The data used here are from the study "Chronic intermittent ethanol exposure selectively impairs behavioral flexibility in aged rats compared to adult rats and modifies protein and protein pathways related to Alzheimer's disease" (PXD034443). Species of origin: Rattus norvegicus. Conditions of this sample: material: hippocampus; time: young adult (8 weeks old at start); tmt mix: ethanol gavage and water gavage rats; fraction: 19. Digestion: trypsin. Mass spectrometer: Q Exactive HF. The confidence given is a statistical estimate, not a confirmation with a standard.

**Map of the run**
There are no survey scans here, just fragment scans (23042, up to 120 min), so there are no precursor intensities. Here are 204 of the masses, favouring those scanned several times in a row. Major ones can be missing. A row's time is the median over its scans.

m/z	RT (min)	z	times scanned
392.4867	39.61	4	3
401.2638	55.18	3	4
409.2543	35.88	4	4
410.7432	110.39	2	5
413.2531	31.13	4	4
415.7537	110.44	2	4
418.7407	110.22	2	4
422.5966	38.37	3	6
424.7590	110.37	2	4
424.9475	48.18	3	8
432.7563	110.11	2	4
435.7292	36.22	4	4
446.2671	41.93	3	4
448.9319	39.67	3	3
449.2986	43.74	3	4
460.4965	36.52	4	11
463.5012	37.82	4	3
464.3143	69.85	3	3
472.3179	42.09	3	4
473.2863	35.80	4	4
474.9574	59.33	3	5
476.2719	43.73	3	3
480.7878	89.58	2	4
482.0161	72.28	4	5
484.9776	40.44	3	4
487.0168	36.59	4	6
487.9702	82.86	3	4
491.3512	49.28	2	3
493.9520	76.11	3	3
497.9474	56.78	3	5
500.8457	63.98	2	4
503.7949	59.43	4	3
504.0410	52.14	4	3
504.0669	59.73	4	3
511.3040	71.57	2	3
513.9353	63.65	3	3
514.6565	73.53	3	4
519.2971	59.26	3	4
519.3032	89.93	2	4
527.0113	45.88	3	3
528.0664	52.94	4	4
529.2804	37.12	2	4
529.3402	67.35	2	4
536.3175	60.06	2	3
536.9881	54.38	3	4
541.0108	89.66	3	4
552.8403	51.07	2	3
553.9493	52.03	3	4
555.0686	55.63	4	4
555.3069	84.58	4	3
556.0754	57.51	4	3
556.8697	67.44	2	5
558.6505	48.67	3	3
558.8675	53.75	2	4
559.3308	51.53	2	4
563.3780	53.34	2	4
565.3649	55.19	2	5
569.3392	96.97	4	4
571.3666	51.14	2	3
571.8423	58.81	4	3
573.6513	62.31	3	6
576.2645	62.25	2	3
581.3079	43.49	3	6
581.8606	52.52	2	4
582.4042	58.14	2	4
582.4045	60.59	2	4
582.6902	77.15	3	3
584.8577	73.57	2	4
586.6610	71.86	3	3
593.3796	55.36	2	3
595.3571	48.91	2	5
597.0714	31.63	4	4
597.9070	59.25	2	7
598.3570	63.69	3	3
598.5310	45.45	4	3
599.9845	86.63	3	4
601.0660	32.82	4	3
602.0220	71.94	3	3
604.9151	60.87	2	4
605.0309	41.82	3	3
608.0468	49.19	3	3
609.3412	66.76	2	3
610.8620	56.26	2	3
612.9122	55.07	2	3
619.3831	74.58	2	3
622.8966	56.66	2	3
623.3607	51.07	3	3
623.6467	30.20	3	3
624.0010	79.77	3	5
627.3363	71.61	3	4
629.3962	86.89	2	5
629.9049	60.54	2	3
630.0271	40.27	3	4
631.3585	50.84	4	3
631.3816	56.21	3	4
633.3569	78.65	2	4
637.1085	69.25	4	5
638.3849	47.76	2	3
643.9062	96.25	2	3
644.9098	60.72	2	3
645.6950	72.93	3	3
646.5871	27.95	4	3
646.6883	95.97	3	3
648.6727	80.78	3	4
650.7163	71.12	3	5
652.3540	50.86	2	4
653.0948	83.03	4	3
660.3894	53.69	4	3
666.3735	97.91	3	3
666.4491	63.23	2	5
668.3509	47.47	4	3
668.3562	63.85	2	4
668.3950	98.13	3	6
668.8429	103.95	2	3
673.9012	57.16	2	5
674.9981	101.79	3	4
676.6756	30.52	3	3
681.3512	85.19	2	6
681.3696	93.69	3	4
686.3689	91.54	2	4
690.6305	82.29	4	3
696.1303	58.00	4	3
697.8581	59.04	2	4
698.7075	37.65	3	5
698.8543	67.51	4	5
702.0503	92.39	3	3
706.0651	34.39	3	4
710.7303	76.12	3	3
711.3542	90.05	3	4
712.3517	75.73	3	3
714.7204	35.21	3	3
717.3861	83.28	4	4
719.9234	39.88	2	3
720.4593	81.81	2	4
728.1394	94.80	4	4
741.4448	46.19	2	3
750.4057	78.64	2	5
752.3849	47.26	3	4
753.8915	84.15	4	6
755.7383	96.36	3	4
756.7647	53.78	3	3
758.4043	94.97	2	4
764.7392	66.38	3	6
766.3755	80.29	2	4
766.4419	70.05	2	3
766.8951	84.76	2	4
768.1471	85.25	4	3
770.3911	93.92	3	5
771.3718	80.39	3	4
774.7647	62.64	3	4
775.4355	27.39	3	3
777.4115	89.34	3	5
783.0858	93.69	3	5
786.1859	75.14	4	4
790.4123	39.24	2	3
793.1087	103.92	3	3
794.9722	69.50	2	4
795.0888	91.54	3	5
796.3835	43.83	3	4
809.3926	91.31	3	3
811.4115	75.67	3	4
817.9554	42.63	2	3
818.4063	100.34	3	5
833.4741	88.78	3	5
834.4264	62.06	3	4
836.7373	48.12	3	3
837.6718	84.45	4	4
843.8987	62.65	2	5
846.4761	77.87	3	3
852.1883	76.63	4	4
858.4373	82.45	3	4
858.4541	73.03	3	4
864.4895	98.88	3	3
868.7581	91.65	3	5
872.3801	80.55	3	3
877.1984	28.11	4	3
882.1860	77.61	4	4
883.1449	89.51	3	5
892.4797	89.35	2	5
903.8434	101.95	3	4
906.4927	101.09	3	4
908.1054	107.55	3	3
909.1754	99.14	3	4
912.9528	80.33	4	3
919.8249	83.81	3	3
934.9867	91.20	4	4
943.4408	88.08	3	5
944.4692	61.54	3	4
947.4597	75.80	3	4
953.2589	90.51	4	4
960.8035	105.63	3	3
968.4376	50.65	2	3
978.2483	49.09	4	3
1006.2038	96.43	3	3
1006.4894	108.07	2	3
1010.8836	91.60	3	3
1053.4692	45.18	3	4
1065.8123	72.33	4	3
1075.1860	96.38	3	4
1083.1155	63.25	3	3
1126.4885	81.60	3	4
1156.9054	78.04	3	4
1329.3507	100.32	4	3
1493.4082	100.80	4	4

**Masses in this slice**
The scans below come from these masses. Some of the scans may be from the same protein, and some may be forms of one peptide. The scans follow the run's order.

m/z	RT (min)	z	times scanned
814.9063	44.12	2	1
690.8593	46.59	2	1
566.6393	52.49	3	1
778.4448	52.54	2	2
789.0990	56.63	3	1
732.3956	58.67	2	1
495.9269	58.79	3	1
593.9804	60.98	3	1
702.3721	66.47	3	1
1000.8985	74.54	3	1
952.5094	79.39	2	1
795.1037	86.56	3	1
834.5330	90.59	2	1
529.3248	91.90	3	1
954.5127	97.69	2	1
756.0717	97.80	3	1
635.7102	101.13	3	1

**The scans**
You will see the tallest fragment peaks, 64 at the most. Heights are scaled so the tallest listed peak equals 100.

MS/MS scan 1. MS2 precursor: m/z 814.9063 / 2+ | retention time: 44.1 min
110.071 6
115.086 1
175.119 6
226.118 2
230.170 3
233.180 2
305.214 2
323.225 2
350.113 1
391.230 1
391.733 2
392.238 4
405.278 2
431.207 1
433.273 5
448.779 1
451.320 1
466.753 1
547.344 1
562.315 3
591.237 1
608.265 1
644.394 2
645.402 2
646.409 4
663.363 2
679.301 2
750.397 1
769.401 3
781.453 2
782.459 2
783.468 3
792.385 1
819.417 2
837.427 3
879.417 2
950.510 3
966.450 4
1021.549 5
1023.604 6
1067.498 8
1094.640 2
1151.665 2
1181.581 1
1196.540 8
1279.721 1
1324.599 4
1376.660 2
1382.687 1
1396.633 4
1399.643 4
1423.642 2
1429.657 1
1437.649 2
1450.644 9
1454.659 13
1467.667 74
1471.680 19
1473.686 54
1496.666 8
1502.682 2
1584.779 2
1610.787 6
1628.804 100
Annotation: {"y1": 175.12, "y4": 608.27, "y5": 679.30, "y6": 792.39, "y7": 879.42, "y8": 966.45, "y9": 1067.50, "y10": 1196.54, "b1": 433.27, "b2": 562.32, "b3": 663.36, "b4": 750.40, "b5": 837.43, "b6": 950.51, "b7": 1021.55, "b8": 1181.58, "y3-NH3": 431.21, "y4-NH3": 591.24, "b5-H2O": 819.42, "a1": 405.28, "precursor": 1628.80, "whole tag": 305.21}
Peptide: [TMTpro]-QETSSLAC[Carbamidomethyl]C[Carbamidomethyl]LR (almost certain)
From: Brefeldin A-inhibited guanine nucleotide-exchange protein 2 (Arfgef2, Q7TSU1)

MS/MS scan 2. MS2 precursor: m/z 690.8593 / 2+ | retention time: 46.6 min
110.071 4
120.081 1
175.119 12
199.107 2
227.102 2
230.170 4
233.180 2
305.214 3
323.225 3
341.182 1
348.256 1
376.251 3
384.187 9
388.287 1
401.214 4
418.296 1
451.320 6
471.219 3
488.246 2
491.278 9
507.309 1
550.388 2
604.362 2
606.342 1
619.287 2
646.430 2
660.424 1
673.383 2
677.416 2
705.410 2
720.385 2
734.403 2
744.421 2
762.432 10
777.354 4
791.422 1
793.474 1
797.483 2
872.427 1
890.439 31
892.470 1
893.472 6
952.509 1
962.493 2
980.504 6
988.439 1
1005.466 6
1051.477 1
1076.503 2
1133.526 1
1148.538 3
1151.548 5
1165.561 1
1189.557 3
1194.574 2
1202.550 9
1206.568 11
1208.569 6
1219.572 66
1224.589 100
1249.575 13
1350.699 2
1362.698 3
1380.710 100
Annotation: {"y1": 175.12, "y3": 401.21, "y4": 488.25, "y5": 619.29, "y7": 777.35, "y8": 890.44, "y9": 1005.47, "b1": 376.25, "b2": 491.28, "b3": 604.36, "b5": 762.43, "b6": 893.47, "b7": 980.50, "y3-NH3": 384.19, "y4-NH3": 471.22, "y8-H2O": 872.43, "y9-NH3": 988.44, "b4-H2O": 673.38, "b5-H2O": 744.42, "b7-H2O": 962.49, "a1": 348.26, "a7": 952.51, "precursor": 1380.71, "whole tag": 305.21}
Peptide: [TMTpro]-ADLSAMSPER (almost certain)
From: Serpin family B member 9 (Serpinb9, A0A8I6A0T8)

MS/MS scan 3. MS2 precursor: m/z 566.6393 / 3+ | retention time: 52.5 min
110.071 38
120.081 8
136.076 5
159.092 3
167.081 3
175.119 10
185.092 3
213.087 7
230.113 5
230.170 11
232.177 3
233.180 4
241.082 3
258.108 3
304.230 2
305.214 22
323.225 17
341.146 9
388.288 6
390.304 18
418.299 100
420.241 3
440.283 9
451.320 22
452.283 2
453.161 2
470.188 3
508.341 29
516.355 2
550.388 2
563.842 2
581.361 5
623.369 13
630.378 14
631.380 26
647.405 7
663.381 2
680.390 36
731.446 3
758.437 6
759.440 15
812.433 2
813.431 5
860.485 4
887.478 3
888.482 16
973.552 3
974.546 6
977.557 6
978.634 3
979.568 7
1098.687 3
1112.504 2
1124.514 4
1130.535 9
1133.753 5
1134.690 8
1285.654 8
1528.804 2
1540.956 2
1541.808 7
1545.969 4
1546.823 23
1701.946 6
Annotation: {"y1": 451.32, "y2": 508.34, "y3": 623.37, "y4": 680.39, "b1": 418.30, "b3": 630.38, "b4": 758.44, "b5": 887.48, "a1": 390.30, "internal-PDQ": 341.15, "internal-PDQE": 470.19, "whole tag": 305.21}
Peptide: [TMTpro]-LPDQEMGDGK[TMTpro] (almost certain)
From: Brefeldin A-inhibited guanine nucleotide-exchange protein 2 (Arfgef2, Q7TSU1)

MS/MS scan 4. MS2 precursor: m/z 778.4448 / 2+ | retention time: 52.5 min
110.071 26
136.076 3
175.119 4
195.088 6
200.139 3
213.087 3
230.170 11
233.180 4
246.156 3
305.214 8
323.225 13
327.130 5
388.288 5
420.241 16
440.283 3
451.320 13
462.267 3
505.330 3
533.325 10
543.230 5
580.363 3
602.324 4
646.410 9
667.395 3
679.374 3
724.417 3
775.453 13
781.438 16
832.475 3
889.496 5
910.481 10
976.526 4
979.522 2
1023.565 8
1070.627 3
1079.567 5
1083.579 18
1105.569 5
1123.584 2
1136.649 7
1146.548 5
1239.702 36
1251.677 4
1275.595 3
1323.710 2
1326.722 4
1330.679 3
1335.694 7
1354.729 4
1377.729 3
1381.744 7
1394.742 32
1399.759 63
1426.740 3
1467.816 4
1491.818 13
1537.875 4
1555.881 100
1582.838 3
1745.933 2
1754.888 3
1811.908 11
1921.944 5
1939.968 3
Annotation: {"y1": 451.32, "y2": 580.36, "y3": 667.40, "y4": 724.42, "y5": 781.44, "y6": 910.48, "y7": 1023.57, "y8": 1136.65, "b1": 420.24, "b2": 533.33, "b3": 646.41, "b4": 775.45, "b5": 832.48, "b6": 889.50, "b7": 976.53, "b8": 1105.57, "a2": 505.33, "precursor": 1555.88, "whole tag": 305.21}
Peptide: [TMTpro]-DILEGGSEK[TMTpro] (almost certain)
From: Synaptotagmin-3 (Syt3, P40748)

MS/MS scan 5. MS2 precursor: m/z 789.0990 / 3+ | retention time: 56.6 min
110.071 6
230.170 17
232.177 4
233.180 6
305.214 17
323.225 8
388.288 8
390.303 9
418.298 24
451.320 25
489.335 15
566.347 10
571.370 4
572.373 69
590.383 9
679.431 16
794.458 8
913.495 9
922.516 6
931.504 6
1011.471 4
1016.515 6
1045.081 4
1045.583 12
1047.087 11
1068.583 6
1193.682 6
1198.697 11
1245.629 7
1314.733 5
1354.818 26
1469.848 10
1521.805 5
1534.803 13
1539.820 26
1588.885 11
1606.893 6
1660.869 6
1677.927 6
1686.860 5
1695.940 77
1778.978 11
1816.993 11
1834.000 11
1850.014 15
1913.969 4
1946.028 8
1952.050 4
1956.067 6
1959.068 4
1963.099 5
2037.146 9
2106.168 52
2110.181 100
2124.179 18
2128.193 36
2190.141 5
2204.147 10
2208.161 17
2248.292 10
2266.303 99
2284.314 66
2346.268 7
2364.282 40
Annotation: {"y1": 451.32, "y2": 566.35, "y3": 679.43, "y4": 794.46, "y5": 922.52, "y6": 1354.82, "y7": 1469.85, "y9": 1695.94, "b1": 418.30, "b2": 489.34, "b6": 1011.47, "b9": 1686.86, "y9-H2O": 1677.93, "y10-H3PO4": 1778.98, "y11-H3PO4": 1850.01, "b3-H3PO4": 572.37, "b6-H3PO4": 913.50, "b9-H3PO4": 1588.89, "b11-H3PO4": 1816.99, "a1": 390.30, "whole tag": 305.21}
Peptide: [TMTpro]-LAT[Phospho]PEDK[TMTpro]QDIDK[TMTpro] (highly likely)
From: Septin-5 (Septin5, Q9JJM9)

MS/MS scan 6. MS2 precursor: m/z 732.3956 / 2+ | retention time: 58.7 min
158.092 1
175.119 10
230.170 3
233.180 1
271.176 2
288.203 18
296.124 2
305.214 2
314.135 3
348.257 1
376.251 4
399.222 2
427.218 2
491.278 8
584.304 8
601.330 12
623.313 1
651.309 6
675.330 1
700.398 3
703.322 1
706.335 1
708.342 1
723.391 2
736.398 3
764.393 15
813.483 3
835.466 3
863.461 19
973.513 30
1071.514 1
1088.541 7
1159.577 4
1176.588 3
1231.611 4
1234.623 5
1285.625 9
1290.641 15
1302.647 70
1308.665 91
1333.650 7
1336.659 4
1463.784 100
Annotation: {"y1": 175.12, "y2": 288.20, "y5": 601.33, "y6": 700.40, "y7": 813.48, "y8": 973.51, "y9": 1088.54, "b1": 376.25, "b2": 491.28, "b3": 651.31, "b4": 764.39, "b5": 863.46, "b8": 1176.59, "y1-NH3": 158.09, "y2-NH3": 271.18, "y5-NH3": 584.30, "y9-NH3": 1071.51, "a1": 348.26, "a3": 623.31, "a4": 736.40, "a5": 835.47, "precursor-H2O^2+": 723.39, "precursor": 1463.78, "internal-PSE-H2O": 296.12, "internal-PSE": 314.14, "internal-PSEI": 427.22, "whole tag": 305.21}
Peptide: [TMTpro]-ADC[Carbamidomethyl]LVPSEIR (almost certain)
From: Septin-5 (Septin5, Q9JJM9)

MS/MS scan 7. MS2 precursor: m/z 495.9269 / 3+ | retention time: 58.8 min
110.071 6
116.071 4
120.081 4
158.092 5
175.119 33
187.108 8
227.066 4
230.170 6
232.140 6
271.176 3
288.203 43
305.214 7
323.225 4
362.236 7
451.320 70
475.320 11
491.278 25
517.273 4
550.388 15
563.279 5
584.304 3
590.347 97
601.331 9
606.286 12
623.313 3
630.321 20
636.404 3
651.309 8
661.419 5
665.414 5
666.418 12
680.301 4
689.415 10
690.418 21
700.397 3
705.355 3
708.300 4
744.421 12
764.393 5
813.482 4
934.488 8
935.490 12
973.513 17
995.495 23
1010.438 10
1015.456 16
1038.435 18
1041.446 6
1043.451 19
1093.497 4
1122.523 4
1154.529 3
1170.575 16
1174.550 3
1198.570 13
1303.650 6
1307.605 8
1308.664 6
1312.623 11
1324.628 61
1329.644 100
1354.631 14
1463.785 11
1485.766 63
Annotation: {"y1": 175.12, "y2": 288.20, "y5": 601.33, "y6": 700.40, "y7": 813.48, "y8": 973.51, "b8": 1198.57, "y1-NH3": 158.09, "y2-NH3": 271.18, "y5-NH3": 584.30, "y9-NH3": 1093.50, "a8": 1170.58, "precursor": 1485.77, "whole tag": 305.21}
Peptide: [TMTpro]-ADC[Carbamidomethyl]LVPSEIR plus a sodium ion in place of a proton (+21.982 Da), site not determined (about even)
From: Septin-5 (Septin5, Q9JJM9), if the peptide is right

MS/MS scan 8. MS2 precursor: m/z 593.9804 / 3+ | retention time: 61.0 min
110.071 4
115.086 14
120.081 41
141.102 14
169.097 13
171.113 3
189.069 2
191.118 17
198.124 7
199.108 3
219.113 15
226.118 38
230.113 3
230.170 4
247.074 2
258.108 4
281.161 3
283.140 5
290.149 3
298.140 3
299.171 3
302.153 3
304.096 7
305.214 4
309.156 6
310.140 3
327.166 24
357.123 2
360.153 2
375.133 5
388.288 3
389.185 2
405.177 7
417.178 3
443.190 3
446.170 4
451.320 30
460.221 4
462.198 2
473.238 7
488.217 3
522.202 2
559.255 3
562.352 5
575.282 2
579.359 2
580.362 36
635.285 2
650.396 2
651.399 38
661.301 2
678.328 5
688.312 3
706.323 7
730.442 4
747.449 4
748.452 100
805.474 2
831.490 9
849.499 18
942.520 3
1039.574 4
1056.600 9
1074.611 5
Annotation: {"y1": 451.32, "y2": 580.36, "y3": 651.40, "y4": 748.45, "y5": 849.50, "y7": 1074.61, "b2": 219.11, "b3": 290.15, "b4": 405.18, "b7": 706.32, "y2-H2O": 562.35, "y4-H2O": 730.44, "y5-H2O": 831.49, "y7-H2O": 1056.60, "b7-H2O": 688.31, "a2": 191.12, "a7": 678.33, "internal-PA-CO": 141.10, "internal-PA": 169.10, "internal-GI": 171.11, "internal-MG": 189.07, "internal-PQ-CO": 198.12, "internal-TP": 199.11, "internal-PQ": 226.12, "internal-QT": 230.11, "internal-DM": 247.07, "internal-AAD": 258.11, "internal-PAE": 298.14, "internal-MGI": 302.15, "internal-DMG": 304.10, "internal-PQT-H2O": 309.16, "internal-PQT": 327.17, "internal-ADMG": 375.13, "internal-DMGI": 417.18, "immonium F": 120.08, "whole tag": 305.21}
Peptide: FAADMGIPQTPAEK[TMTpro] (almost certain)
From: Isoaspartyl peptidase/L-asparaginase (Asrgl1, Q8VI04)

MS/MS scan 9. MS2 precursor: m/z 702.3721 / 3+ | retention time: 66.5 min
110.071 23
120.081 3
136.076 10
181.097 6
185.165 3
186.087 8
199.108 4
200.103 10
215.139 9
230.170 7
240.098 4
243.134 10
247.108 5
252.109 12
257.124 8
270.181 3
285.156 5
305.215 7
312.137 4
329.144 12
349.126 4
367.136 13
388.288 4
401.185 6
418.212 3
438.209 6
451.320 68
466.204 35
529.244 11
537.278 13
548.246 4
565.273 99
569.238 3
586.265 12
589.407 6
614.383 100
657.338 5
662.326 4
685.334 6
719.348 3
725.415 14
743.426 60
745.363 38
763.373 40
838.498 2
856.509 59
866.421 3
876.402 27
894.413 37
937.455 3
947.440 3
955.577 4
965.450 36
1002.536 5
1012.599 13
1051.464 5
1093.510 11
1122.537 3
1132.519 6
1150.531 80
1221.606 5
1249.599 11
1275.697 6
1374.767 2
Annotation: {"y1": 451.32, "y2": 614.38, "y3": 743.43, "y4": 856.51, "y5": 955.58, "y6": 1012.60, "b2": 252.11, "b3": 367.14, "b4": 466.20, "b5": 565.27, "b6": 662.33, "b7": 763.37, "b8": 894.41, "b9": 965.45, "b10": 1093.51, "b11": 1150.53, "b12": 1249.60, "y3-H2O": 725.42, "y4-H2O": 838.50, "b3-H2O": 349.13, "b5-NH3": 548.25, "b7-H2O": 745.36, "b8-H2O": 876.40, "b9-H2O": 947.44, "b11-H2O": 1132.52, "a4": 438.21, "a5": 537.28, "a8": 866.42, "a9": 937.46, "a11": 1122.54, "a12": 1221.61, "internal-PT-H2O": 181.10, "internal-QG": 186.09, "internal-PT": 199.11, "internal-AQ": 200.10, "internal-LE-CO": 215.14, "internal-LE": 243.13, "internal-AQG": 257.12, "internal-GVL": 270.18, "internal-QGV": 285.16, "internal-NDV": 329.14, "internal-PTMA": 401.19, "internal-PTMAQ": 529.24, "internal-PTMAQG": 586.27, "immonium H": 110.07, "immonium Y": 136.08, "whole tag": 305.22}
Peptide: HNDVVPTMAQGVLEYK[TMTpro] (about even); alternatively HNDVVPTMAQGVIEYK[TMTpro] (about even)
From: Protein-serine/threonine kinase (Pdk3, A6IPZ9)

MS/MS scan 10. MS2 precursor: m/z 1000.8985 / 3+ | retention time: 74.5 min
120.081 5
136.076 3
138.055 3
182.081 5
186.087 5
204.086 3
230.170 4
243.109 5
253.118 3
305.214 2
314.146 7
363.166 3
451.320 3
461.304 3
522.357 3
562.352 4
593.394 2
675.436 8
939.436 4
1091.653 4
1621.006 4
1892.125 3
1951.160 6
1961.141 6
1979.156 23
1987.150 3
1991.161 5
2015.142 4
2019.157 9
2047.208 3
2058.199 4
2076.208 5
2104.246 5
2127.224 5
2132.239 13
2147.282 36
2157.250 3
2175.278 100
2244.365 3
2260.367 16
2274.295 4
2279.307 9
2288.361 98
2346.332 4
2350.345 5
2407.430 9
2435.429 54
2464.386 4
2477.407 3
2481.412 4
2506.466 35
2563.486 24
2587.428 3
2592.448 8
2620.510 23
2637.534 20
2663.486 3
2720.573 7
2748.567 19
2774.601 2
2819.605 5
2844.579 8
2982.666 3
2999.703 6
Annotation: {"y1": 182.08, "y2": 253.12, "b2": 461.30, "b3": 562.35, "b4": 675.44, "b7": 1091.65, "b9": 1621.01, "b12": 1892.13, "b13": 1979.16, "b14": 2076.21, "b15": 2175.28, "b16": 2288.36, "b17": 2435.43, "b18": 2506.47, "b19": 2563.49, "b20": 2620.51, "b21": 2748.57, "b22": 2819.61, "y3-H2O": 363.17, "b13-H2O": 1961.14, "b14-H2O": 2058.20, "b15-H2O": 2157.25, "a13": 1951.16, "a15": 2147.28, "a16": 2260.37, "a17": 2407.43, "a21": 2720.57, "internal-GQ": 186.09, "internal-GGQ": 243.11, "internal-AGGQ": 314.15, "immonium F": 120.08, "immonium Y": 136.08, "whole tag": 305.21}
Peptide: [TMTpro]-GVTIPYRPK[TMTpro]PSSSPVIFAGGQAY (almost certain)
From: a variant or close relative of Poly(rC) binding protein 2 (Pcbp2, A0A0G2QC00)

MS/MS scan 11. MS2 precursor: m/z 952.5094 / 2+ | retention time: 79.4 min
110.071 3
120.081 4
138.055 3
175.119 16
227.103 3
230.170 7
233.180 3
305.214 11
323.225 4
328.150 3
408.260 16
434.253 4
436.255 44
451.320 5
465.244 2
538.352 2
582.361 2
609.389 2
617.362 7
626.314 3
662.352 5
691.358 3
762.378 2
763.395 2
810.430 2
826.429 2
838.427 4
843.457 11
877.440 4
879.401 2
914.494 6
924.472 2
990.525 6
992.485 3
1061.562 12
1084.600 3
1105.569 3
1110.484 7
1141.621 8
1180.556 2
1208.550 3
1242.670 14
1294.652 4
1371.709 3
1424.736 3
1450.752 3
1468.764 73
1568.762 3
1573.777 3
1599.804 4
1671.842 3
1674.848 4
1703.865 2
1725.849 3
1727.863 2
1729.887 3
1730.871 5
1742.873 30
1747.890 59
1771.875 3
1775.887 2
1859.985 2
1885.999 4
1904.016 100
Annotation: {"y1": 175.12, "y5": 617.36, "y7": 843.46, "y8": 914.49, "y10": 1084.60, "y11": 1141.62, "y12": 1242.67, "y13": 1371.71, "y14": 1468.76, "b1": 436.26, "b3": 662.35, "b4": 763.40, "b6": 877.44, "b7": 990.53, "b8": 1061.56, "b14": 1729.89, "y7-NH3": 826.43, "y14-H2O": 1450.75, "a1": 408.26, "precursor": 1904.02, "internal-PE": 227.10, "internal-PET": 328.15, "whole tag": 305.21}
Peptide: [TMTpro]-MPETGGLAPETLLDR (almost certain)
From: non-specific serine/threonine protein kinase (Lmtk3, F1LSB5)

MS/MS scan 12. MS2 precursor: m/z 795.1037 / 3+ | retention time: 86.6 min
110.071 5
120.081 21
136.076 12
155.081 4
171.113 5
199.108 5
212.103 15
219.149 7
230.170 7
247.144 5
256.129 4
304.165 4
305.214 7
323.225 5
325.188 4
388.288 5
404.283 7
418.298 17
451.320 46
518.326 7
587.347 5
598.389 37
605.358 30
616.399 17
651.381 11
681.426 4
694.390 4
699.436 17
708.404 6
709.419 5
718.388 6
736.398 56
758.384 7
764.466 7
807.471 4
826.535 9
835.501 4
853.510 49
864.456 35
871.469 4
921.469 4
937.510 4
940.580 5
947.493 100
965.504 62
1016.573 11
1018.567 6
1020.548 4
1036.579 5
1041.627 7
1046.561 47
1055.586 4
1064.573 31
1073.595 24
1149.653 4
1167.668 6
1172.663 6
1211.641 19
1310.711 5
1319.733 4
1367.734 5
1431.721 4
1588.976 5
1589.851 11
Annotation: {"y1": 451.32, "y2": 598.39, "y3": 699.44, "y5": 853.51, "y6": 1016.57, "y7": 1073.60, "y8": 1172.66, "y9": 1319.73, "b1": 404.28, "b2": 518.33, "b3": 605.36, "b4": 736.40, "b5": 864.46, "b6": 965.50, "b7": 1064.57, "b8": 1211.64, "b9": 1310.71, "b10": 1367.73, "y3-H2O": 681.43, "y5-H2O": 835.50, "y7-H2O": 1055.59, "b3-H2O": 587.35, "b4-H2O": 718.39, "b6-H2O": 947.49, "b7-H2O": 1046.56, "a4": 708.40, "a6": 937.51, "a7": 1036.58, "internal-GP": 155.08, "internal-PT-CO": 171.11, "internal-PT": 199.11, "internal-VF-CO": 219.15, "internal-VF": 247.14, "internal-GPT": 256.13, "internal-FVG": 304.17, "immonium F": 120.08, "immonium Y": 136.08, "whole tag": 305.21}
Peptide: [TMTpro]-VNSMQTVFVGYGPTFK[TMTpro] (almost certain)
From: Autotaxin (Enpp2, Q64610)

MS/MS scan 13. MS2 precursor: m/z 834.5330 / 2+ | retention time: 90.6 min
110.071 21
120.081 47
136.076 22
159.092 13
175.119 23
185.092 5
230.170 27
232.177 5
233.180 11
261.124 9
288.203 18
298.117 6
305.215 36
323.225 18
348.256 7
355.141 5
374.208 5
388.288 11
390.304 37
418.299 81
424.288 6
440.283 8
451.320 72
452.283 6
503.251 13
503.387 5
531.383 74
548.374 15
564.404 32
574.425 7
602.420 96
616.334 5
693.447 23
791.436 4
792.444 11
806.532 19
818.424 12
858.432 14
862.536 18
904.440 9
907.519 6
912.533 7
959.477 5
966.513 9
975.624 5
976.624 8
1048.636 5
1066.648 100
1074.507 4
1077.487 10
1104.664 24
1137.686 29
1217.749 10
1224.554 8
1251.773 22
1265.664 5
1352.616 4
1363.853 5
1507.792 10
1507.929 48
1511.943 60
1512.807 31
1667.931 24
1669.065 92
Annotation: {"y1": 451.32, "y2": 564.40, "y3": 693.45, "y4": 806.53, "y6": 1066.65, "y7": 1137.69, "b1": 418.30, "b2": 531.38, "b3": 602.42, "b5": 862.54, "b6": 975.62, "b7": 1104.66, "b8": 1217.75, "y6-H2O": 1048.64, "a1": 390.30, "a2": 503.39, "a3": 574.43, "internal-PY": 261.12, "internal-PYL": 374.21, "internal-PYLE": 503.25, "internal-PYLEI": 616.33, "immonium Y": 136.08, "whole tag": 305.22}
Peptide: [TMTpro]-ILAPYLEIK[TMTpro] (almost certain)
From: THO complex subunit 1 (Thoc1, A0ABK0LAE4)

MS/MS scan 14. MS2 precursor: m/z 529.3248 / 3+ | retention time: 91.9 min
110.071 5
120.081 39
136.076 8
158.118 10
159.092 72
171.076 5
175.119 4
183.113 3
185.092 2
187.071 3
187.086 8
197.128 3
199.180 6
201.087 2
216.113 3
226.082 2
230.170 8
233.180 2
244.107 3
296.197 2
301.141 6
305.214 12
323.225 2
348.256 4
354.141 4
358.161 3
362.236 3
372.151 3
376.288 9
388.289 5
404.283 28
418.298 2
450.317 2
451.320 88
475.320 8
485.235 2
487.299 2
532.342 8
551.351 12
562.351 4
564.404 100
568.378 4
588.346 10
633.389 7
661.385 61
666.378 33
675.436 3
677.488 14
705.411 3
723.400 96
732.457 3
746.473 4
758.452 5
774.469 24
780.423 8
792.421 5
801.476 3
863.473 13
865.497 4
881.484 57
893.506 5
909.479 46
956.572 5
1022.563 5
Annotation: {"y1": 451.32, "y2": 564.40, "y3": 677.49, "b1": 404.28, "b2": 551.35, "b3": 666.38, "b4": 723.40, "b5": 909.48, "b6": 1022.56, "a1": 376.29, "a5": 881.48, "internal-GW-CO": 216.11, "internal-GW": 244.11, "immonium F": 120.08, "immonium W": 159.09, "whole tag": 305.21}
Peptide: [TMTpro]-VFDGWILK[TMTpro] (almost certain)
From: Corticotropin-releasing factor-binding protein (Crhbp, P24388)

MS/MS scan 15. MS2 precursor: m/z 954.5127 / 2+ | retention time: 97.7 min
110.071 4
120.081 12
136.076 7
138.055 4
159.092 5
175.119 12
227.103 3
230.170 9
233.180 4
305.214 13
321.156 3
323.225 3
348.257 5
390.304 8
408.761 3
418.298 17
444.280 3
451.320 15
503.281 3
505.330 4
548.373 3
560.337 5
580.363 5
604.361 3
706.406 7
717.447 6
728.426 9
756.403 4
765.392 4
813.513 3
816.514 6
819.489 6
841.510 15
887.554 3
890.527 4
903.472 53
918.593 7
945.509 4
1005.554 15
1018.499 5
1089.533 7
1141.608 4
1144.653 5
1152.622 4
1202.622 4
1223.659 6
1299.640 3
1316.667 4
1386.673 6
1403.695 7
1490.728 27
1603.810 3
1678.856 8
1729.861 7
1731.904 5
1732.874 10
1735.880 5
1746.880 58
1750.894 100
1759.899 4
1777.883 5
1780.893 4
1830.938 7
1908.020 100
Annotation: {"y1": 175.12, "y6": 756.40, "y7": 903.47, "y8": 1018.50, "y9": 1089.53, "y10": 1202.62, "y11": 1316.67, "y12": 1403.70, "y13": 1490.73, "b1": 418.30, "b2": 505.33, "b4": 706.41, "b5": 819.49, "b6": 890.53, "b7": 1005.55, "b8": 1152.62, "b9": 1223.66, "y2-NH3": 321.16, "y11-NH3": 1299.64, "y12-NH3": 1386.67, "a1": 390.30, "precursor-H2O^2+": 945.51, "precursor": 1908.02, "immonium F": 120.08, "immonium Y": 136.08, "whole tag": 305.21}
Peptide: [TMTpro]-ISSNLADFAFSLYR (almost certain)
From: Alpha-1-antiproteinase (Serpina1, P17475)

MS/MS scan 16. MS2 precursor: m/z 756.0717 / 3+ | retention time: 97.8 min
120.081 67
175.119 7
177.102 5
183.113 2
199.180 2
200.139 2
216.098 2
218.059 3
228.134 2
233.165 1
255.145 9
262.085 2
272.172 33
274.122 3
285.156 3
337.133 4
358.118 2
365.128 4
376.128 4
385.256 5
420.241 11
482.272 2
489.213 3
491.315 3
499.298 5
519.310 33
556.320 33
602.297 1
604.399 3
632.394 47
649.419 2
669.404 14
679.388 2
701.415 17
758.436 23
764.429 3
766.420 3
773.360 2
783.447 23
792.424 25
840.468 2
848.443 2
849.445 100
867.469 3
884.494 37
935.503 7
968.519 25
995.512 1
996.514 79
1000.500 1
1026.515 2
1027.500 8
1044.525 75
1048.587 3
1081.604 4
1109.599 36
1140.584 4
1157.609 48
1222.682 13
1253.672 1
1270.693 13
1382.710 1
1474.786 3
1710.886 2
Annotation: {"y1": 175.12, "y2": 272.17, "y3": 385.26, "y4": 499.30, "y5": 556.32, "y6": 669.40, "y7": 783.45, "y8": 884.49, "y9": 1044.53, "y10": 1157.61, "y11": 1270.69, "y13": 1474.79, "b1": 420.24, "b2": 519.31, "b3": 632.39, "b4": 792.42, "b5": 849.45, "b6": 996.51, "b7": 1109.60, "b8": 1222.68, "b9": 1382.71, "b12": 1710.89, "y2-NH3": 255.15, "y4-NH3": 482.27, "y7-NH3": 766.42, "y8-NH3": 867.47, "y9-H2O": 1026.52, "y9-NH3": 1027.50, "y10-NH3": 1140.58, "y11-NH3": 1253.67, "a2": 491.32, "a3": 604.40, "a4": 764.43, "a6": 968.52, "a7": 1081.60, "internal-NI-CO": 200.14, "internal-TN": 216.10, "internal-C[Carbamidomethyl]G": 218.06, "internal-NI": 228.13, "internal-C[Carbamidomethyl]T": 262.09, "internal-LC[Carbamidomethyl]": 274.12, "internal-NIG": 285.16, "internal-C[Carbamidomethyl]TN-H2O": 358.12, "internal-C[Carbamidomethyl]GF": 365.13, "internal-C[Carbamidomethyl]TN": 376.13, "internal-LC[Carbamidomethyl]TN": 489.21, "immonium F": 120.08}
Peptide: [TMTpro]-DVLC[Carbamidomethyl]GFLLC[Carbamidomethyl]TNIGNIPR (almost certain)
From: ADAM metallopeptidase domain 22 (Adam22, A0A8I5Y6E8)

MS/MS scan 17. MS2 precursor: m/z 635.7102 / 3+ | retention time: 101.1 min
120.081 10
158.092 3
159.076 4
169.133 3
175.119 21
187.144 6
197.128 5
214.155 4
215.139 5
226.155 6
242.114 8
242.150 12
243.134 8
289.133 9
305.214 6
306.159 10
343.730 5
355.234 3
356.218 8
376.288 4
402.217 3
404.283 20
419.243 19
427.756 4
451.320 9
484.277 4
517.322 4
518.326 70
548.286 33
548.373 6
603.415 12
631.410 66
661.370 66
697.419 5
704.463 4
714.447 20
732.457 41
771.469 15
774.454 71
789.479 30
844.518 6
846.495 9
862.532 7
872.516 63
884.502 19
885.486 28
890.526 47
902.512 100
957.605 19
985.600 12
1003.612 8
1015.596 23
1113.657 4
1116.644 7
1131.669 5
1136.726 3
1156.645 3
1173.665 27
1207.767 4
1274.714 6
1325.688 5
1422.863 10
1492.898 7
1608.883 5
Annotation: {"y1": 175.12, "y2": 306.16, "y3": 419.24, "y4": 548.29, "y5": 661.37, "y6": 774.45, "y7": 902.51, "y8": 1015.60, "y9": 1116.64, "y10": 1173.67, "y11": 1274.71, "b1": 404.28, "b2": 518.33, "b3": 631.41, "b4": 732.46, "b5": 789.48, "b6": 890.53, "b7": 1003.61, "b8": 1131.67, "y1-NH3": 158.09, "y2-NH3": 289.13, "y3-NH3": 402.22, "y7-H2O": 884.50, "y7-NH3": 885.49, "y10-NH3": 1156.65, "b4-H2O": 714.45, "b5-H2O": 771.47, "b6-H2O": 872.52, "b7-H2O": 985.60, "b8-H2O": 1113.66, "a1": 376.29, "a3": 603.42, "a4": 704.46, "a6": 862.53, "internal-TG": 159.08, "internal-LT-CO": 187.14, "internal-LT-H2O": 197.13, "internal-IQ-CO": 214.16, "internal-LT": 215.14, "internal-IQ": 242.15, "internal-LE": 243.13, "internal-IQL": 355.23, "internal-LLE": 356.22, "internal-QLLE": 484.28, "whole tag": 305.21}
Peptide: [TMTpro]-VNLTGTIQLLEIMR (almost certain)
From: UDP-glucose 4-epimerase (Gale, P18645)

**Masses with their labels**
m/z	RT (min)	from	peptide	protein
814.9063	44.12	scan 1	[TMTpro]-QETSSLAC[Carbamidomethyl]C[Carbamidomethyl]LR	Arfgef2
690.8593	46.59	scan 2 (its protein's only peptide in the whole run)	[TMTpro]-ADLSAMSPER	Serpinb9 (rests on one peptide)
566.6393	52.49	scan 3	[TMTpro]-LPDQEMGDGK[TMTpro]	Arfgef2
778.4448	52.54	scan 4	[TMTpro]-DILEGGSEK[TMTpro]	Syt3
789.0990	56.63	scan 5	[TMTpro]-LAT[Phospho]PEDK[TMTpro]QDIDK[TMTpro]	Septin5
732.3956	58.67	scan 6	[TMTpro]-ADC[Carbamidomethyl]LVPSEIR	Septin5
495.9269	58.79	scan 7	[TMTpro]-ADC[Carbamidomethyl]LVPSEIR plus a sodium ion in place of a proton (+21.982 Da), site not determined (only a guess)	Septin5, if the peptide is right
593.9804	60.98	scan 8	FAADMGIPQTPAEK[TMTpro]	Asrgl1
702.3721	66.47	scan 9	HNDVVPTMAQGVLEYK[TMTpro] (I or L uncertain)	Pdk3
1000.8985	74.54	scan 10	[TMTpro]-GVTIPYRPK[TMTpro]PSSSPVIFAGGQAY	a variant or close relative of Pcbp2
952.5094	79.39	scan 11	[TMTpro]-MPETGGLAPETLLDR	Lmtk3
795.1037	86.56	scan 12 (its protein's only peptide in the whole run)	[TMTpro]-VNSMQTVFVGYGPTFK[TMTpro]	Enpp2 (rests on one peptide)
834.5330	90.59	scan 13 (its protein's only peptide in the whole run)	[TMTpro]-ILAPYLEIK[TMTpro]	Thoc1 (rests on one peptide)
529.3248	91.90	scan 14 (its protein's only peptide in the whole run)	[TMTpro]-VFDGWILK[TMTpro]	Crhbp (rests on one peptide)
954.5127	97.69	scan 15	[TMTpro]-ISSNLADFAFSLYR	Serpina1
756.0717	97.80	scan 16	[TMTpro]-DVLC[Carbamidomethyl]GFLLC[Carbamidomethyl]TNIGNIPR	Adam22
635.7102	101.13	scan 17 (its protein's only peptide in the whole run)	[TMTpro]-VNLTGTIQLLEIMR	Gale (rests on one peptide)

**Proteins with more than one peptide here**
- Scans 1 and 3: 2 peptides of Brefeldin A-inhibited guanine nucleotide-exchange protein 2 (Arfgef2, Q7TSU1). These scans cover residues 603-612 and 1661-1671 of its 1791 residues.
- Scans 5 and 6: 2 peptides of Septin-5 (Septin5, Q9JJM9). These scans cover residues 11-22 and 191-200 of its 369 residues. Scan 7 may belong here too.